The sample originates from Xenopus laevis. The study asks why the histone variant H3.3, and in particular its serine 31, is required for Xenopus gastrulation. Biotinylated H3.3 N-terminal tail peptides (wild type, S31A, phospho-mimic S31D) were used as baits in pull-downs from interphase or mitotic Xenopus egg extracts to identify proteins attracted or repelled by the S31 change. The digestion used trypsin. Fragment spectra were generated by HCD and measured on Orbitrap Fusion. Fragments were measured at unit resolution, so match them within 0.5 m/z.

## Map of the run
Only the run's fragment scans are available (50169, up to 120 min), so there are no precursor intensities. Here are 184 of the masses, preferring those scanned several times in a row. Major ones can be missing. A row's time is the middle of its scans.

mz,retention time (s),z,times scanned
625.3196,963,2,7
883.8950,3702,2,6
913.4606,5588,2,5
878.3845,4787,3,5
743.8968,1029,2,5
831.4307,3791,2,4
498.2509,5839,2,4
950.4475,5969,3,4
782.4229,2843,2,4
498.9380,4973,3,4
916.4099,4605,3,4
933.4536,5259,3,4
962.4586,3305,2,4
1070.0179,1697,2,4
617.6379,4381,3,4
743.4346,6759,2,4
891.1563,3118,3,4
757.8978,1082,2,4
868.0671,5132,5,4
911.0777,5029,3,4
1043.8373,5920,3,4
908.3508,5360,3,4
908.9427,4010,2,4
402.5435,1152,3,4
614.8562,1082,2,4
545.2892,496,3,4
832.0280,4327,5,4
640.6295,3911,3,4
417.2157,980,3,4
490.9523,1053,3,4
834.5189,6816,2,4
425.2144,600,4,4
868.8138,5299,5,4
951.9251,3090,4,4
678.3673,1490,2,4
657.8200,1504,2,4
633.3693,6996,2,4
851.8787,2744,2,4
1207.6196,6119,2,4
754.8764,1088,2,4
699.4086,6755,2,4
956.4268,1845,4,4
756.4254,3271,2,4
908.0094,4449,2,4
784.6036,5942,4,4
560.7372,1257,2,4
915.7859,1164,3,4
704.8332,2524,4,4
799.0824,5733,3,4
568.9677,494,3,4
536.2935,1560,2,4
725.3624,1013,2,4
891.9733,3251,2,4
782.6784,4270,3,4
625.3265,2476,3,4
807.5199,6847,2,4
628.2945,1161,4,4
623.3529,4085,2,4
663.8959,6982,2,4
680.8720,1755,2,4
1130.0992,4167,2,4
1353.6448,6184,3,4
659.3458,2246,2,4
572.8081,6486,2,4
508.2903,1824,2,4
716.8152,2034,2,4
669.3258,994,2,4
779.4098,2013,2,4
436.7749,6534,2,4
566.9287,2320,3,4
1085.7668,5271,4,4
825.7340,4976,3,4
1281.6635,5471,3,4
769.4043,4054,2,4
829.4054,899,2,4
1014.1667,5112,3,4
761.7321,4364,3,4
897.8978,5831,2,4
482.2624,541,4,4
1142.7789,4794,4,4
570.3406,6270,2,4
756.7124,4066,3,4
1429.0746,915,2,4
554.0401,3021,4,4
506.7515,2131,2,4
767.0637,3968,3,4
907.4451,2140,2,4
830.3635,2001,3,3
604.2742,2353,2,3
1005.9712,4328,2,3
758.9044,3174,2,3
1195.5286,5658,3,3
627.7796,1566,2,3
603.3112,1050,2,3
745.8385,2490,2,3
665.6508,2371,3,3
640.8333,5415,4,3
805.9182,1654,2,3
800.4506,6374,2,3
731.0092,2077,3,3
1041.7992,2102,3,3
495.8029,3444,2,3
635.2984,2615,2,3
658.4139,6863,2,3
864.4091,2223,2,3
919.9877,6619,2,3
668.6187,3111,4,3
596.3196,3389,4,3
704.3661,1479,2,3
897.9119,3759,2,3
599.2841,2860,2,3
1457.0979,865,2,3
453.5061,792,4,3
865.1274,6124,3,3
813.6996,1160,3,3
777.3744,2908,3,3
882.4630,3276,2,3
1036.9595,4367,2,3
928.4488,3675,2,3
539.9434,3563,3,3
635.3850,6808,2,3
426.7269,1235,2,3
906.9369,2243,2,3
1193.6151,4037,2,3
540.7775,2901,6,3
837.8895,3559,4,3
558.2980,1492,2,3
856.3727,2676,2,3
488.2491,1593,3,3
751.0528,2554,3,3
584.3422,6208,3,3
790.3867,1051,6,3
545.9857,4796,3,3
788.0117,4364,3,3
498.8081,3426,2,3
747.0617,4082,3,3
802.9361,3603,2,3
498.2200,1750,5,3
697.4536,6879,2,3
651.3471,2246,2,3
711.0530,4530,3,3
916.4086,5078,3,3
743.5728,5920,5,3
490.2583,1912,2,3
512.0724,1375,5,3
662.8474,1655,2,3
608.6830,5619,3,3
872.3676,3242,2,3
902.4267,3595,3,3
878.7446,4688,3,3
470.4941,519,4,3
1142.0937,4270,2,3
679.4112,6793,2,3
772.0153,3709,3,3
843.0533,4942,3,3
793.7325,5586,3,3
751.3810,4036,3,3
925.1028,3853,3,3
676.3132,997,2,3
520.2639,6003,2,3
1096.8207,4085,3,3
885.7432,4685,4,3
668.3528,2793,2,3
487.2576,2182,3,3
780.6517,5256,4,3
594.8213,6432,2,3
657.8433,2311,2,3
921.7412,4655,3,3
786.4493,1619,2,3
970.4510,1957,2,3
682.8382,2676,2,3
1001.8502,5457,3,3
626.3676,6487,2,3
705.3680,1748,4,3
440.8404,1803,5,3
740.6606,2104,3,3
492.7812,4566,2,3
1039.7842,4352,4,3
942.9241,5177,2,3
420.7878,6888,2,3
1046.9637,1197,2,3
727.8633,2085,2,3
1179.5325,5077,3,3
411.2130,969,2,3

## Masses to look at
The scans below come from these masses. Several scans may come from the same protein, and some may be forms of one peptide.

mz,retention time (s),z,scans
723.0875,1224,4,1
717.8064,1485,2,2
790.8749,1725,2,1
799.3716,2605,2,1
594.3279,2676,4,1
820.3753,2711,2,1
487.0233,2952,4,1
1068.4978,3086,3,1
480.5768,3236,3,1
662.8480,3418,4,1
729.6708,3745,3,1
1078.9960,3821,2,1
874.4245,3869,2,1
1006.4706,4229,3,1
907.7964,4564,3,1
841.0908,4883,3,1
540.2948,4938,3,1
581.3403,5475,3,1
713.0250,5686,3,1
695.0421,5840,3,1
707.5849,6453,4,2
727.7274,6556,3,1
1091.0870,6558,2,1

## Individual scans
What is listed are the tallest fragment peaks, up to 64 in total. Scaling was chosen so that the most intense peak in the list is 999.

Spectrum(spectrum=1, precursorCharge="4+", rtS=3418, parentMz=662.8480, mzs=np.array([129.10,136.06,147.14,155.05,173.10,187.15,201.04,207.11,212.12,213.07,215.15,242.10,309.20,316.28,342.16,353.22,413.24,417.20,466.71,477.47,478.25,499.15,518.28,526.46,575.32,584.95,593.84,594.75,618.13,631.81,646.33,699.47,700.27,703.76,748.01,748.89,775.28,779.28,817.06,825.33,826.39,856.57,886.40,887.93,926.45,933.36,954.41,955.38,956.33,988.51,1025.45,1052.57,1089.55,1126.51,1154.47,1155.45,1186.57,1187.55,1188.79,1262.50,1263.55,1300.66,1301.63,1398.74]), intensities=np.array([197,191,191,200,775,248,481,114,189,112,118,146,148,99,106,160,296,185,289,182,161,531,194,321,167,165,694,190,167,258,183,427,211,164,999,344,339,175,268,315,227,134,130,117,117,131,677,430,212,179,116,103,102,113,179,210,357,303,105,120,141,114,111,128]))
Plausible peptides:
1. AEPVRPIFDEPPNPTNVEETLKR, probability 0.99
Peaks accounted for:
mz,ion
646.33,y5
775.28,y6
988.51,y8
1089.55,y9
1186.57,y10
593.84,y10(2+)
1300.66,y11
699.47,y12(2+)
466.71,y12(3+)
748.01,y13(2+)
499.15,y13(3+)
817.06,y21(3+)
201.04,b2
1025.45,b9
1154.47,b10
887.93,b16(2+)
825.33,b22(3+)
173.10,a2
1126.51,y19(2+) or a10
1187.55,y10+i
1301.63,y11+i

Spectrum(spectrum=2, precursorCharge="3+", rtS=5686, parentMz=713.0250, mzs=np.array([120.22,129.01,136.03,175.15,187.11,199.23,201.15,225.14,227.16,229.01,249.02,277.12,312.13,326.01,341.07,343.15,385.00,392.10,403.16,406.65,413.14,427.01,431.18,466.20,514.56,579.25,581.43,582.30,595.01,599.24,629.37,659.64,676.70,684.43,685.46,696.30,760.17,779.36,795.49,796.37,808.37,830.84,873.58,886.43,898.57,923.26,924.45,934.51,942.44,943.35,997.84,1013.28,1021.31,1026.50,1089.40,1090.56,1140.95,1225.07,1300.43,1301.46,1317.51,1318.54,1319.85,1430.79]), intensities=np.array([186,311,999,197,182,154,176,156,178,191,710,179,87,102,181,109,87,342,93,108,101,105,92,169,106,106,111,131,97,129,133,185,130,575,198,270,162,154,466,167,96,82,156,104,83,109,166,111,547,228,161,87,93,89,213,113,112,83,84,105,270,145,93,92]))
Plausible peptides:
1. YLDLTTLNNFFVDDYKR, probability 0.99
Peaks accounted for:
mz,ion
175.15,y1
466.20,y3
581.43,y4
696.30,y5
795.49,y6
942.44,y7
1089.40,y8
1317.51,y10
659.64,y10(2+)
1430.79,y11
873.58,y14(2+)
277.12,b2
392.10,b3
934.51,b8
779.36,b13(2+)
924.45,y7-H2O
249.02,a2
120.22,imm(F)
136.03,imm(Y)
796.37,y6+i
943.35,y7+i
1090.56,y8+i
1318.54,y10+i

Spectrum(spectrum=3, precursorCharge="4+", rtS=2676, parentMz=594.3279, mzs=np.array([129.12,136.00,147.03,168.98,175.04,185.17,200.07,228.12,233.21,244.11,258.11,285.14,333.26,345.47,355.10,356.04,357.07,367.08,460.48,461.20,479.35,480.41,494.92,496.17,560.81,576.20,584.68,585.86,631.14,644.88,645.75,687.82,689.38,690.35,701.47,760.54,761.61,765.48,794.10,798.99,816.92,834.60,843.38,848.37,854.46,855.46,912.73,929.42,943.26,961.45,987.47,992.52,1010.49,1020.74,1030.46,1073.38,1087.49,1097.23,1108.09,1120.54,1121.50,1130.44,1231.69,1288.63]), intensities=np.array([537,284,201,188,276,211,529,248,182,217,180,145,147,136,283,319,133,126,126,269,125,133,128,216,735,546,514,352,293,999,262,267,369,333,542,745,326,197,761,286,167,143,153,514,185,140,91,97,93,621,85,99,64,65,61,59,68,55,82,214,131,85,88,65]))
Plausible peptides:
1. RLEAELAAHEPAIQGVLDTGRK, probability 0.99
Peaks accounted for:
mz,ion
147.03,y1
461.20,y4
576.20,y5
689.38,y6
345.47,y6(2+)
200.07,b3(2+)
854.46,b8
496.17,b9(2+)
1120.54,b10
560.81,b10(2+)
1288.63,b12
644.88,b12(2+)
701.47,b13(2+)
794.10,b15(2+)
843.38,b16(2+)
285.14,y2-H2O
834.60,b16-H2O(2+)
129.12,a1 or y1-H2O
765.48,b14(2+) or b7-H2O
1121.50,b10+i

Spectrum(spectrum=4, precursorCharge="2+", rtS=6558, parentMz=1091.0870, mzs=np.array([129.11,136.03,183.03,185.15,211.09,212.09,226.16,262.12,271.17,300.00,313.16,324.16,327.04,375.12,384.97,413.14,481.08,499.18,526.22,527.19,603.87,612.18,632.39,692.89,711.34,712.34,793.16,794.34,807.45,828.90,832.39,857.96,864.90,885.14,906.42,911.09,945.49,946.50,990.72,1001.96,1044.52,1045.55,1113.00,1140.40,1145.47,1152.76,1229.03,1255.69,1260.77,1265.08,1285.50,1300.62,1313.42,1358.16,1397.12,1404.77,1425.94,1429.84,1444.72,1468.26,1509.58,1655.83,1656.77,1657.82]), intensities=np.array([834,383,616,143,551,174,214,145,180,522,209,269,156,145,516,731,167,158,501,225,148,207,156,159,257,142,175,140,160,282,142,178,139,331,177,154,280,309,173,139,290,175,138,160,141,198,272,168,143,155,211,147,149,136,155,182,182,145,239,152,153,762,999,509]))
Plausible peptides:
1. SDPILPNTDAIVLAESAVLDK, probability 0.99
Peaks accounted for:
mz,ion
262.12,y2
375.12,y3
632.39,y6
832.39,y8
945.49,y9
1044.52,y10
1444.72,y14
1655.83,y16
828.90,y16(2+)
885.14,y17(2+)
300.00,b3
413.14,b4
526.22,b5
129.11,y1-H2O
527.19,b5+i
1045.55,y10+i

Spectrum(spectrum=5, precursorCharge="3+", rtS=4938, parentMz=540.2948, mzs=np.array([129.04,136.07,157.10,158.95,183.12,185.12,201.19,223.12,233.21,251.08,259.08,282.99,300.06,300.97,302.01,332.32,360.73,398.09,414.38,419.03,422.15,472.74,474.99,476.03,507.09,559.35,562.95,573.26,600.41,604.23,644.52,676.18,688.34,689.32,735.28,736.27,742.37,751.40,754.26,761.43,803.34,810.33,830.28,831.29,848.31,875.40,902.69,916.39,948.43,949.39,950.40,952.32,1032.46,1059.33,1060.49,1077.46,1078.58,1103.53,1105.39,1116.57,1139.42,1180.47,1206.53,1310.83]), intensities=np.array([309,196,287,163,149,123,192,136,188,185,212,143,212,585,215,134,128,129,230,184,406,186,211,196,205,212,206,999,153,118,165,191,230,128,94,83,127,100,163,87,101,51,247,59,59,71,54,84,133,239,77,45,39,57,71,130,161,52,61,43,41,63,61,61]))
Plausible peptides:
1. IADLEEFIENIGKK, probability 0.99
Peaks accounted for:
mz,ion
332.32,y3
223.12,y4(2+)
559.35,y5
688.34,y6
948.43,y8
474.99,y8(2+)
1077.46,y9
1206.53,y10
604.23,y10(2+)
185.12,b2
300.06,b3
1060.49,b9
644.52,b11(2+)
129.04,y1-H2O
157.10,a2
689.32,y6+i

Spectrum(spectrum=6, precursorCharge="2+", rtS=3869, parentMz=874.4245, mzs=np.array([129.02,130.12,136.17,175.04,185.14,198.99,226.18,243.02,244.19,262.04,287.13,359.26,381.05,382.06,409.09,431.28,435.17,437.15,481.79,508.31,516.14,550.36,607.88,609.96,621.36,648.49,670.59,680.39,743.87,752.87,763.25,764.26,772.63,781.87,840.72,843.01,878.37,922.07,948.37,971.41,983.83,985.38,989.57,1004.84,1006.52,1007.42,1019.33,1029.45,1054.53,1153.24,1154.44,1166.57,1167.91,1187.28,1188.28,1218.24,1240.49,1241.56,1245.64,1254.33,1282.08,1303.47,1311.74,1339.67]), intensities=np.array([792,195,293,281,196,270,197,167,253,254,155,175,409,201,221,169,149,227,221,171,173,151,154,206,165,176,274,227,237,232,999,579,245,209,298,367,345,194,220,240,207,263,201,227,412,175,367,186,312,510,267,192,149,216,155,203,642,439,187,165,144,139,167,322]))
Plausible peptides:
1. GFGFVSFKDPNDYVR, probability 0.99
Peaks accounted for:
mz,ion
175.04,y1
437.15,y3
763.25,y6
878.37,y7
1006.52,y8
1240.49,y10
1339.67,y11
743.87,y12(2+)
262.04,b3
409.09,b4
508.31,b5
985.38,b9
381.05,a4
764.26,y6+i
1007.42,y8+i
1241.56,y10+i

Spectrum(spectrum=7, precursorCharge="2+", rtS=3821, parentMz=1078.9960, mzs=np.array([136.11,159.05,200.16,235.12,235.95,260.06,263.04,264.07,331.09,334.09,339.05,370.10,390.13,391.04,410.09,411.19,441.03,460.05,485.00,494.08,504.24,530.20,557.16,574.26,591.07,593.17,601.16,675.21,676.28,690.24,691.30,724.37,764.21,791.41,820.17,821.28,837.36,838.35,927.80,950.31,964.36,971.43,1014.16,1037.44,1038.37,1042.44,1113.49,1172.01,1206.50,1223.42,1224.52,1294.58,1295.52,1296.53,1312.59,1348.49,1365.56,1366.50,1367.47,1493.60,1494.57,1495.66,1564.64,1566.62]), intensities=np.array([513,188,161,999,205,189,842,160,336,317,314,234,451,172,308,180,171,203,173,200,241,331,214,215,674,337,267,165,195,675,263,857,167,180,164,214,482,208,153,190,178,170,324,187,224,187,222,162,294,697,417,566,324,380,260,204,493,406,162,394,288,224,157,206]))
Plausible peptides:
1. YVASGDAGAAAGESLFVSNHAY, probability 0.99
Peaks accounted for:
mz,ion
390.13,y3
504.24,y4
591.07,y5
690.24,y6
837.36,y7
950.31,y8
1037.44,y9
1223.42,y11
1294.58,y12
1365.56,y13
1493.60,y15
1564.64,y16
263.04,b2
334.09,b3
593.17,b6
1566.62,b17
1206.50,y11-NH3
1348.49,y13-NH3
460.05,b5-H2O
235.12,a2
764.21,a9
691.30,y6+i
838.35,y7+i
1224.52,y11+i
1295.52,y12+i
1366.50,y13+i
1494.57,y15+i

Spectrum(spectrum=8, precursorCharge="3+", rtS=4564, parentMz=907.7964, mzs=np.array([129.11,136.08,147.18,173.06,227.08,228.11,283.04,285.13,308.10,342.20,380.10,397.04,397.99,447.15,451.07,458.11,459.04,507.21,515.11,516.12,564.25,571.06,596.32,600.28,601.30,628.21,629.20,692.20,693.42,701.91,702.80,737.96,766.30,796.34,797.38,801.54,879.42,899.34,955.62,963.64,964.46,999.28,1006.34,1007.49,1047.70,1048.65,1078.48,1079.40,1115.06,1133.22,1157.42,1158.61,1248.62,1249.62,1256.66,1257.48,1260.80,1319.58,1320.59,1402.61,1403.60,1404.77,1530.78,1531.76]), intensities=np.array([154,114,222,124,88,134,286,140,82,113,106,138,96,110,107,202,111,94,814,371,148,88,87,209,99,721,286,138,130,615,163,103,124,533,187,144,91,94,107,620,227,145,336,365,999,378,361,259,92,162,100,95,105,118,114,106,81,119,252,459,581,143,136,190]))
Plausible peptides:
1. [+42.0106]-MFHGIPAPANIGAPGNKPELYEEVK, probability 0.99
Peaks accounted for:
mz,ion
147.18,y1
1006.34,y8
1248.62,y10
1402.61,y12
701.91,y12(2+)
1530.78,y14
766.30,y14(2+)
879.42,y16(2+)
963.64,y18(2+)
999.28,y19(2+)
1047.70,y20(2+)
458.11,b3
515.11,b4
628.21,b5
796.34,b7
447.15,b8(2+)
1078.48,b10
596.32,b11(2+)
1319.58,b13
129.11,y1-H2O
228.11,y2-H2O
136.08,imm(Y)
516.12,b4+i
629.20,b5+i
797.38,b7+i
1079.40,b10+i

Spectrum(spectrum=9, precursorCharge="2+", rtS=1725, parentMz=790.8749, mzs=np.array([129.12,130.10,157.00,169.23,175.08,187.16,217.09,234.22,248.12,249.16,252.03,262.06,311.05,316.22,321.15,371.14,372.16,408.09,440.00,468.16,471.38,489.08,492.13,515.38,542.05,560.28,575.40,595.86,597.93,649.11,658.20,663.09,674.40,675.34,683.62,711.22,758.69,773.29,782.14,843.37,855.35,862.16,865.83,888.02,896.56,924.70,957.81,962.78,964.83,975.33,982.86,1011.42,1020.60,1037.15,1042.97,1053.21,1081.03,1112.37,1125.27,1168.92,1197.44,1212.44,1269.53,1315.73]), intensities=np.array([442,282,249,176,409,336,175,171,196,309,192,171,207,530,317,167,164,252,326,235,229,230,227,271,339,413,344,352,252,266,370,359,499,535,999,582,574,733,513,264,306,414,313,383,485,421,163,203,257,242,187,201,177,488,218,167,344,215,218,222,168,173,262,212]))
Plausible peptides:
1. TLPGSNDPYEVSSSK, probability 0.99
Peaks accounted for:
mz,ion
234.22,y2
321.15,y3
408.09,y4
896.56,y8
1011.42,y9
1125.27,y10
1212.44,y11
1269.53,y12
129.12,y1-H2O
217.09,y2-NH3
597.93,y11-H2O(2+)
187.16,a2
782.14,precursor-H2O(2+)

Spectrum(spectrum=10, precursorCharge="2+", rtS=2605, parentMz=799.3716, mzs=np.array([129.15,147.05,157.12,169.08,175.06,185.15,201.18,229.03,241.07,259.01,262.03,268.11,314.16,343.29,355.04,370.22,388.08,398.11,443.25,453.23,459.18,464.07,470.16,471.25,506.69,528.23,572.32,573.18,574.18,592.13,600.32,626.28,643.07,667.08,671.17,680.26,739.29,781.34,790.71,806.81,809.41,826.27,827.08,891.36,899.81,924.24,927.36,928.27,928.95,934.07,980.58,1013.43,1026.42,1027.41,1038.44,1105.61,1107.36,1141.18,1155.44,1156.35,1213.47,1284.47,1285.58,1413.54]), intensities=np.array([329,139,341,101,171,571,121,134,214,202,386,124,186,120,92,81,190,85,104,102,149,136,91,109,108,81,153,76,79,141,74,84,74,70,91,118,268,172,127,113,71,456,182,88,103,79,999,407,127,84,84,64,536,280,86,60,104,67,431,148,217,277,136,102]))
Plausible peptides:
1. ALEEEVTSFQSDSR, probability 0.99
Peaks accounted for:
mz,ion
175.06,y1
262.03,y2
464.07,y4
592.13,y5
739.29,y6
826.27,y7
927.36,y8
1026.42,y9
1155.44,y10
1284.47,y11
1413.54,y12
185.15,b2
314.16,b3
443.25,b4
572.32,b5
671.17,b6
574.18,y5-H2O
809.41,y7-NH3
157.12,a2
573.18,b5+i
827.08,y7+i
928.27,y8+i
1027.41,y9+i
1156.35,y10+i
1285.58,y11+i

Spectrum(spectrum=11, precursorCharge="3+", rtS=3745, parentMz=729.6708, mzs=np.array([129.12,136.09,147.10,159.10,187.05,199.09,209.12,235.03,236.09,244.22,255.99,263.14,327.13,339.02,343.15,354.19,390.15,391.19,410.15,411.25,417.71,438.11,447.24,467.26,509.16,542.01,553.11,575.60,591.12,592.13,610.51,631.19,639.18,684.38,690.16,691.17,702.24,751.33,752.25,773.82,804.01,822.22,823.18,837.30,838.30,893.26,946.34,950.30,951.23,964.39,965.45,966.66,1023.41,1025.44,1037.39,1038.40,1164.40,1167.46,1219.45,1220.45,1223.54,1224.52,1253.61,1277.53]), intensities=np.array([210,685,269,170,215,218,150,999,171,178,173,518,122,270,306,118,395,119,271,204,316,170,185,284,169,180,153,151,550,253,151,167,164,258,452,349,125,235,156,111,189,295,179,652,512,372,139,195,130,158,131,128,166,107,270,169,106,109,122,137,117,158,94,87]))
Plausible peptides:
1. YVASGDTGAAAGESLFVSNHAY, probability 0.99
Peaks accounted for:
mz,ion
390.15,y3
591.12,y5
690.16,y6
837.30,y7
950.30,y8
1037.39,y9
1223.54,y11
263.14,b2
751.33,b8
822.22,b9
893.26,b10
964.39,b11
575.60,b13(2+)
946.34,b11-H2O
1219.45,b14-H2O
235.03,a2 or y2-H2O
136.09,imm(Y)
391.19,y3+i
592.13,y5+i
823.18,b9+i
951.23,y8+i
1038.40,y9+i

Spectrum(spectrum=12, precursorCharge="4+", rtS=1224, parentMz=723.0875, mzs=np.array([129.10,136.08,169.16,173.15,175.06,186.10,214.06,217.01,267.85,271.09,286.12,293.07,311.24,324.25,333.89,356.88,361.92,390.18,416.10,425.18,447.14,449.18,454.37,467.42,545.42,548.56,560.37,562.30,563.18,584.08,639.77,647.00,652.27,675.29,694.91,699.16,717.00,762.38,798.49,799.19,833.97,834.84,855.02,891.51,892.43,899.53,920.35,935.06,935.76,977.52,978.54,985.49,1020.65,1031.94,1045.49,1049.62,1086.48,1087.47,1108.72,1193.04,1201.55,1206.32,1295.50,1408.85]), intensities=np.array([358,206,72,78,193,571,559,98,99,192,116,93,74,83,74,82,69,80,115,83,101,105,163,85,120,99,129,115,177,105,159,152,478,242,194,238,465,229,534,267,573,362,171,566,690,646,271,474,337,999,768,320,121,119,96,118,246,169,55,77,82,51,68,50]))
Plausible peptides:
1. YREILSSATSDAYENQEEREQSQR, probability 0.99
Peaks accounted for:
mz,ion
175.06,y1
390.18,y3
324.25,y5(2+)
652.27,y10(2+)
717.00,y11(2+)
798.49,y12(2+)
833.97,y13(2+)
891.51,y14(2+)
935.06,y15(2+)
985.49,y16(2+)
449.18,b3
562.30,b4
675.29,b5
762.38,b6
425.18,b7(2+)
920.35,b8
1108.72,b10
286.12,y2-NH3
1206.32,b11-NH3
136.08,imm(Y)

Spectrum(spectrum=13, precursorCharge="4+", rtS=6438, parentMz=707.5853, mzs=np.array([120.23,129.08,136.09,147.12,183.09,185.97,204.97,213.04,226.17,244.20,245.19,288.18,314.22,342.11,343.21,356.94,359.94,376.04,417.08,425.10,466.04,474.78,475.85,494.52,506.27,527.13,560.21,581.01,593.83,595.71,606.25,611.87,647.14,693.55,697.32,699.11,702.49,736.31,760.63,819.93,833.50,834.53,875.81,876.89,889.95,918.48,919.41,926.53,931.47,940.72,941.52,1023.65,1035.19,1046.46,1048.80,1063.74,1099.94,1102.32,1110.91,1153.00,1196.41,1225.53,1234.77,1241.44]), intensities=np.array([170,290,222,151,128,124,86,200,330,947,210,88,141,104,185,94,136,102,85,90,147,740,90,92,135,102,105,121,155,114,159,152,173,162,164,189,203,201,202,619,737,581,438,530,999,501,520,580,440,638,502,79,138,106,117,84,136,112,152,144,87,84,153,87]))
Plausible peptides: no confident match

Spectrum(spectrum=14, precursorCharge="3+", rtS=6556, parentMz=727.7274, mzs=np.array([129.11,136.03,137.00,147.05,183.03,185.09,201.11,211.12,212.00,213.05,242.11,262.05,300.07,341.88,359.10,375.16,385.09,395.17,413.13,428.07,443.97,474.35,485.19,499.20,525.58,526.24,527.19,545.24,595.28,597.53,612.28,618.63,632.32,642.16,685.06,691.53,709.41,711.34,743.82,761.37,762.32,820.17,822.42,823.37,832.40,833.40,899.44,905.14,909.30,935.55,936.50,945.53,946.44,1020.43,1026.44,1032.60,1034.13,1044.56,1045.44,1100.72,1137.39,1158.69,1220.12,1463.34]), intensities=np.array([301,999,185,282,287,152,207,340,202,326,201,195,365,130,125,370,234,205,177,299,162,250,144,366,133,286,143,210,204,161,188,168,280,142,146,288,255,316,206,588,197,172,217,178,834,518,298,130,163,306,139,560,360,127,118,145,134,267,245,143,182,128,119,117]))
The same neutral mass as scan 4, at another charge and at about the same time. Shared peaks include scan 4's b4, b5, y2, y3, y6, y8, y9 and y10.
Plausible peptides:
1. SDPILPNTDAIVLAESAVLDK, probability 0.99
Peaks accounted for:
mz,ion
147.05,y1
262.05,y2
375.16,y3
474.35,y4
545.24,y5
632.32,y6
761.37,y7
832.40,y8
945.53,y9
1044.56,y10
300.07,b3
413.13,b4
526.24,b5
711.34,b14(2+)
129.11,y1-H2O
185.09,b2-H2O
395.17,b4-H2O
595.28,a6
762.32,y7+i
833.40,y8+i
946.44,y9+i

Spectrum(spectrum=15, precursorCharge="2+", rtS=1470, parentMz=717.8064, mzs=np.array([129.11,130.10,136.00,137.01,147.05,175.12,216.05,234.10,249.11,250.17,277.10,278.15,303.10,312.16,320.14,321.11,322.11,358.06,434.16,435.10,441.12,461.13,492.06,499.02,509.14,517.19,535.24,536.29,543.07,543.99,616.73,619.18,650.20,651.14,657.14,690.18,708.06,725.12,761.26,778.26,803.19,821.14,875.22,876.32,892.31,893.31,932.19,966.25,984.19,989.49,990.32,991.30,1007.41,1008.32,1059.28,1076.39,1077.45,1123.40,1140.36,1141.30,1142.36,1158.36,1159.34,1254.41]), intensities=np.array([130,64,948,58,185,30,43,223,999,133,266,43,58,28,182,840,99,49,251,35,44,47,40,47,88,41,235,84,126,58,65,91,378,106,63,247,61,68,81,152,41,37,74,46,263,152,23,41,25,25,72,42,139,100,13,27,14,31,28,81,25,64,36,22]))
Plausible peptides: no peptide assigned

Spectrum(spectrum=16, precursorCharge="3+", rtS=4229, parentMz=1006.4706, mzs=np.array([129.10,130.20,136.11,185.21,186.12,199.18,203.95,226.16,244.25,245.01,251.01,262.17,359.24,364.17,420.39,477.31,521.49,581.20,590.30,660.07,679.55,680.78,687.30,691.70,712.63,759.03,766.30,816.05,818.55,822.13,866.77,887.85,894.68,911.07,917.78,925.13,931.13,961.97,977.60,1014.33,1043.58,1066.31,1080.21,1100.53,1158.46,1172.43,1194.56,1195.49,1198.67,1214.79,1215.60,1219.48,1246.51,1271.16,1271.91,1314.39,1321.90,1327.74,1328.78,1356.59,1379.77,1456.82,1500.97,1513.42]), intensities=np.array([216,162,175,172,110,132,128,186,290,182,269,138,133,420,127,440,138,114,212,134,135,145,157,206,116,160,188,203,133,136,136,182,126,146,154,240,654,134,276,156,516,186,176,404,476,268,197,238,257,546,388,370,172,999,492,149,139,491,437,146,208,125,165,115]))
Plausible peptides:
1. LLHLLLDDMPTRPYSADGEGGMEDESR, probability 0.90
Peaks accounted for:
mz,ion
262.17,y2
766.30,y6
1066.31,y10
977.60,y18(2+)
1100.53,y20(2+)
1158.46,y21(2+)
1214.79,y22(2+)
1271.16,y23(2+)
1327.74,y24(2+)
931.13,y25(3+)
364.17,b3
477.31,b4
590.30,b5
818.55,b7
581.20,b10(2+)
1314.39,b24(2+)
199.18,a2
136.11,imm(Y)

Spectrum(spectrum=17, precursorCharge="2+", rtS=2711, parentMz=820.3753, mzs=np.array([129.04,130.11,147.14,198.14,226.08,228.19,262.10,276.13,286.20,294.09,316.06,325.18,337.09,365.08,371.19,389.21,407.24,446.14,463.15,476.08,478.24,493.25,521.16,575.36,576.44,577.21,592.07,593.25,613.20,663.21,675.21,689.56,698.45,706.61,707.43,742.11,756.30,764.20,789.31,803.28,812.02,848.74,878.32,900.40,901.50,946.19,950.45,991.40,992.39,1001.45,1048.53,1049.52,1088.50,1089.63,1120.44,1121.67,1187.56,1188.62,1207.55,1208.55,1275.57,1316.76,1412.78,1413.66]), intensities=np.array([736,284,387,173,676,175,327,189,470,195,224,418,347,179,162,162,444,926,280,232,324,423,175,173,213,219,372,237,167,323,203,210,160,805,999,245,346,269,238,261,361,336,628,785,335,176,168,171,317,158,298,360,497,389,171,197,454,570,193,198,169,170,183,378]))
Plausible peptides:
1. LGDFSELNTAESNDK, probability 0.99
Peaks accounted for:
mz,ion
147.14,y1
262.10,y2
463.15,y4
592.07,y5
663.21,y6
764.20,y7
878.32,y8
991.40,y9
1120.44,y10
1207.55,y11
286.20,b3
1048.53,b10
129.04,y1-H2O

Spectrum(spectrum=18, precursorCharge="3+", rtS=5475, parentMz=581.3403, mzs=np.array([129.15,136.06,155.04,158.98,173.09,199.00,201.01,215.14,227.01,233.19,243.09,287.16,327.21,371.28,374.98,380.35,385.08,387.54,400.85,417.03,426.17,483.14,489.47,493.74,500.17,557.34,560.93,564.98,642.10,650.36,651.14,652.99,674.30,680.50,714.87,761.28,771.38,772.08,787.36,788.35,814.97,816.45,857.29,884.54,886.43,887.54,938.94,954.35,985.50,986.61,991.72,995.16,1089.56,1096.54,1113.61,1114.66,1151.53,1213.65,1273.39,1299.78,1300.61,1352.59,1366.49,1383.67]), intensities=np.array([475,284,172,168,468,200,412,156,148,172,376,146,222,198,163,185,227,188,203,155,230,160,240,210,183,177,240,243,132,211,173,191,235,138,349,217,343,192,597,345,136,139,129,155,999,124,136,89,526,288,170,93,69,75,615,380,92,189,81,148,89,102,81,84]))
Plausible peptides:
1. LSLESVQVVLEELRK, probability 0.99
Peaks accounted for:
mz,ion
674.30,y5
787.36,y6
886.43,y7
985.50,y8
493.74,y8(2+)
1113.61,y9
557.34,y9(2+)
1299.78,y11
650.36,y11(2+)
714.87,y12(2+)
771.38,y13(2+)
814.97,y14(2+)
201.01,b2
129.15,y1-H2O
1096.54,y9-NH3
173.09,a2
788.35,y6+i
887.54,y7+i
986.61,y8+i
1114.66,y9+i
1300.61,y11+i

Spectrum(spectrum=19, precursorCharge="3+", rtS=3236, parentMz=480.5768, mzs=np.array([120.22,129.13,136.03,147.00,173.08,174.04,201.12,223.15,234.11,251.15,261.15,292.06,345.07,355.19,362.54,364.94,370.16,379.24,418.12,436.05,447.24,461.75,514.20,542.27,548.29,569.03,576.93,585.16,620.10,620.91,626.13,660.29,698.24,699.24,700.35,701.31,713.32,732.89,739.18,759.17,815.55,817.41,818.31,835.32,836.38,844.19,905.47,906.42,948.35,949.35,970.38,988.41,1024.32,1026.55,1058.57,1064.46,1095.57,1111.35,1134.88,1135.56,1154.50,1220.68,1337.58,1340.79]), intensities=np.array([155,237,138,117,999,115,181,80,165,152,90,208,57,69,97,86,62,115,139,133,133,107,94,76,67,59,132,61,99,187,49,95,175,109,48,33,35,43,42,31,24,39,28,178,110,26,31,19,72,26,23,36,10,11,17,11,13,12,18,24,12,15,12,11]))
Plausible peptides:
1. SLSGFLHFDTTSK, probability 0.99
Peaks accounted for:
mz,ion
147.00,y1
234.11,y2
698.24,y6
835.32,y7
948.35,y8
1095.57,y9
548.29,y9(2+)
576.93,y10(2+)
620.10,y11(2+)
201.12,b2
345.07,b4
817.41,y7-H2O
1135.56,y10-NH3
362.54,b7-H2O(2+)
173.08,a2
418.12,y7(2+) or y4-H2O
436.05,y4 or b8-H2O(2+)
836.38,y7+i
949.35,y8+i

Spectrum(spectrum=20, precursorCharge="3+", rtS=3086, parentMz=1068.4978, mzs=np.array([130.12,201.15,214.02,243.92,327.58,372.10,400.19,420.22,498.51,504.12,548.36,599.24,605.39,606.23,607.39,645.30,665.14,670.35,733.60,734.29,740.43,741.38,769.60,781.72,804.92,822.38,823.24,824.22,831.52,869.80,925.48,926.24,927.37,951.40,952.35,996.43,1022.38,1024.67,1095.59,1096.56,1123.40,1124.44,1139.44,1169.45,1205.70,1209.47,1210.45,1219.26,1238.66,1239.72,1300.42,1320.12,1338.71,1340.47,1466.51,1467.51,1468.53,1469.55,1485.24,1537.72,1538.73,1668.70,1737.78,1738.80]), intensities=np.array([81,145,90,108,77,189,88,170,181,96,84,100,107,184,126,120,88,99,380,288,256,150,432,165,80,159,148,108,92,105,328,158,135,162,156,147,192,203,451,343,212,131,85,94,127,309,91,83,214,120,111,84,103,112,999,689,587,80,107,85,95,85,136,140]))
Plausible peptides:
1. ILDRLEGQAVNEQAAEPMDTAESEGEASSR, probability 0.99
Peaks accounted for:
mz,ion
420.22,y4
606.23,y6
822.38,y8
951.40,y9
1022.38,y10
1123.40,y11
1466.51,y14
740.43,b6
925.48,b8
996.43,b9
1095.59,b10
548.36,b10(2+)
1209.47,b11
605.39,b11(2+)
1338.71,b12
670.35,b12(2+)
1537.72,b14
769.60,b14(2+)
804.92,b15(2+)
733.60,y14(2+) or b13(2+)
869.80,y17(2+) or b16(2+)
1737.78,y17 or b16
741.38,b6+i
1096.56,b10+i
1124.44,y11+i
1210.45,b11+i
1467.51,y14+i
1538.73,b14+i

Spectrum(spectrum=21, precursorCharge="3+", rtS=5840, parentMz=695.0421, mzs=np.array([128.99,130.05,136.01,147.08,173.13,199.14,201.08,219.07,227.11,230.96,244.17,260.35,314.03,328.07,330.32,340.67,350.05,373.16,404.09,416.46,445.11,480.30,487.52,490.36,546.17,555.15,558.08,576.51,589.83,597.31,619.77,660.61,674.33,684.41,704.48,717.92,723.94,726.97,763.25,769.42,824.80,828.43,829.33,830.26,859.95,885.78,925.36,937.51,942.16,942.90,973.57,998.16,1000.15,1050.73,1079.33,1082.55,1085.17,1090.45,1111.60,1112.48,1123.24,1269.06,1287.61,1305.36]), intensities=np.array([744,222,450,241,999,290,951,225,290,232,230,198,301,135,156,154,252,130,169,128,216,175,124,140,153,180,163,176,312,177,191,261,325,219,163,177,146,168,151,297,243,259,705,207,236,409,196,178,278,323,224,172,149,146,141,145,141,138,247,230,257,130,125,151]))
Plausible peptides:
1. SLLLSDESQHDLLMQLLK, probability 0.99
Peaks accounted for:
mz,ion
147.08,y1
260.35,y2
373.16,y3
973.57,y8
619.77,y10(2+)
829.33,y14(2+)
885.78,y15(2+)
942.16,y16(2+)
201.08,b2
314.03,b3
128.99,y1-H2O
173.13,a2
487.52,b9(2+) or y8(2+)

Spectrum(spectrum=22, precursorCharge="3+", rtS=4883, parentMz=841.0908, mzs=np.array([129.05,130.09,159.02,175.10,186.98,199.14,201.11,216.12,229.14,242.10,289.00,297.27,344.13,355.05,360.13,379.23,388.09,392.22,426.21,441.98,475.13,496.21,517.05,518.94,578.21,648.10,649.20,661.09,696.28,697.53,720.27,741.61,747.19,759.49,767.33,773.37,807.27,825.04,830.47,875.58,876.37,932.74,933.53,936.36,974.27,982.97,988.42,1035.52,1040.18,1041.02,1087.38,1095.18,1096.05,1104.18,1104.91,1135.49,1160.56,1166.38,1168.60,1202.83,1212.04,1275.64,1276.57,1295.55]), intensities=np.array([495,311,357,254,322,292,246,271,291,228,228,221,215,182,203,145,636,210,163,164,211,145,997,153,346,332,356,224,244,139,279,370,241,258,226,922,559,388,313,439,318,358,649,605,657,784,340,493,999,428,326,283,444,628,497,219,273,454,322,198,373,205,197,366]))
Plausible peptides:
1. VSQQDVDTLLREGANSFGESLQK, probability 0.99
Peaks accounted for:
mz,ion
388.09,y3
825.04,y15(2+)
875.58,y16(2+)
932.74,y17(2+)
982.97,y18(2+)
1040.18,y19(2+)
1104.18,y20(2+)
1212.04,y22(2+)
186.98,b2
129.05,y1-H2O
759.49,y14-H2O(2+)
1095.18,y20-H2O(2+)
1202.83,y22-H2O(2+)
297.27,b3-H2O
426.21,b4-NH3
159.02,a2
475.13,y4 or y13(3+)

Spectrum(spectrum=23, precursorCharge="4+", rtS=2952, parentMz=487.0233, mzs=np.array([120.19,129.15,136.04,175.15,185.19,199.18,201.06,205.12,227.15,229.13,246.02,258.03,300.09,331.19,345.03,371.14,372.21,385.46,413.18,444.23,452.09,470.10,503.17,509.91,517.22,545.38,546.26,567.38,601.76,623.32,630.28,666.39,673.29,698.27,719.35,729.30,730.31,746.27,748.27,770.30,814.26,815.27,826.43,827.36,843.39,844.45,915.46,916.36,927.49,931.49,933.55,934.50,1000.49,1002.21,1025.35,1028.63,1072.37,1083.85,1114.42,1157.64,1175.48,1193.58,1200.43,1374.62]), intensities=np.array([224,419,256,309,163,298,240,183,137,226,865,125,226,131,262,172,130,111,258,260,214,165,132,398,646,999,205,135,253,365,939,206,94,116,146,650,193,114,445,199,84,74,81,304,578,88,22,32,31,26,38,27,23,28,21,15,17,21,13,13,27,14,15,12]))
Plausible peptides:
1. KYPPQEIAMATVTALRR, probability 0.99
Peaks accounted for:
mz,ion
175.15,y1
331.19,y2
509.91,y9(2+)
545.38,y10(2+)
601.76,y11(2+)
666.39,y12(2+)
827.36,y15(2+)
927.49,b8
1000.49,y9-H2O
371.14,b3-H2O
444.23,y3 or y8(2+)
136.04,imm(Y)

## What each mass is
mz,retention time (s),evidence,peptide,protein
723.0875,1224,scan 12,YREILSSATSDAYENQEEREQSQR,Bag6-a
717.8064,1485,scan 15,unlabelled,-
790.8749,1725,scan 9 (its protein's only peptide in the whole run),TLPGSNDPYEVSSSK,ift88.S (rests on one peptide)
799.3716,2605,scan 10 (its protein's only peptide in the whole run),ALEEEVTSFQSDSR,vma12.L (rests on one peptide)
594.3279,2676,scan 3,RLEAELAAHEPAIQGVLDTGRK,sptan1.L
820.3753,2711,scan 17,LGDFSELNTAESNDK,cenpe.L
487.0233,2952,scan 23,KYPPQEIAMATVTALRR,aldoa.L
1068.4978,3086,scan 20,ILDRLEGQAVNEQAAEPMDTAESEGEASSR,Bag6-a
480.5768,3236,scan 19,SLSGFLHFDTTSK,nup205.S
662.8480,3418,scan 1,AEPVRPIFDEPPNPTNVEETLKR,Tropomodulin 2 (A0A974DCJ1)
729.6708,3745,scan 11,YVASGDTGAAAGESLFVSNHAY,aldoa.L
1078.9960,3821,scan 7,YVASGDAGAAAGESLFVSNHAY,a variant or close relative of aldoa.L
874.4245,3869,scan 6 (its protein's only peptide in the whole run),GFGFVSFKDPNDYVR,rbm42.L (rests on one peptide)
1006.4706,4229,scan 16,LLHLLLDDMPTRPYSADGEGGMEDESR,nup205.S
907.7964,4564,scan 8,[+42.0106]-MFHGIPAPANIGAPGNKPELYEEVK,vps28.S
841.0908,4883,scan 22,VSQQDVDTLLREGANSFGESLQK,nup205.S
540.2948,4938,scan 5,IADLEEFIENIGKK,cenpe.L
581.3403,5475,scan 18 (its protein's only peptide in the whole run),LSLESVQVVLEELRK,vps25 (rests on one peptide)
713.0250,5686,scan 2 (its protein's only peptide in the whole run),YLDLTTLNNFFVDDYKR,uggt1.L (rests on one peptide)
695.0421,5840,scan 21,SLLLSDESQHDLLMQLLK,xpo7-b
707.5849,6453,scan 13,unlabelled,-
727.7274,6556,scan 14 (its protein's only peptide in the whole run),SDPILPNTDAIVLAESAVLDK,znrd2.S (rests on one peptide)
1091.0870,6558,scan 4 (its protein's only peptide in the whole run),SDPILPNTDAIVLAESAVLDK,znrd2.S (rests on one peptide)

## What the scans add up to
- Scans 5 and 17: 2 peptides of Centromere-associated protein E (cenpe.L, A0A1L8HV01). These scans cover residues 665-678 and 3281-3295 of its 3316 residues.
- Scans 7, 11 and 23: 3 peptides of Fructose-bisphosphate aldolase (aldoa.L, Q3KPP7) or of its close relatives.
- Scans 12 and 20: 2 peptides of Large proline-rich protein bag6-A (Bag6-a, Q9YHD3). These scans cover residues 183-212 and 260-283 of its 1135 residues.
- Scans 16, 19 and 22: 3 peptides of MGC83295 protein (nup205.S, Q642R6). These scans cover residues 1136-1175 and 1954-1976 of its 2011 residues.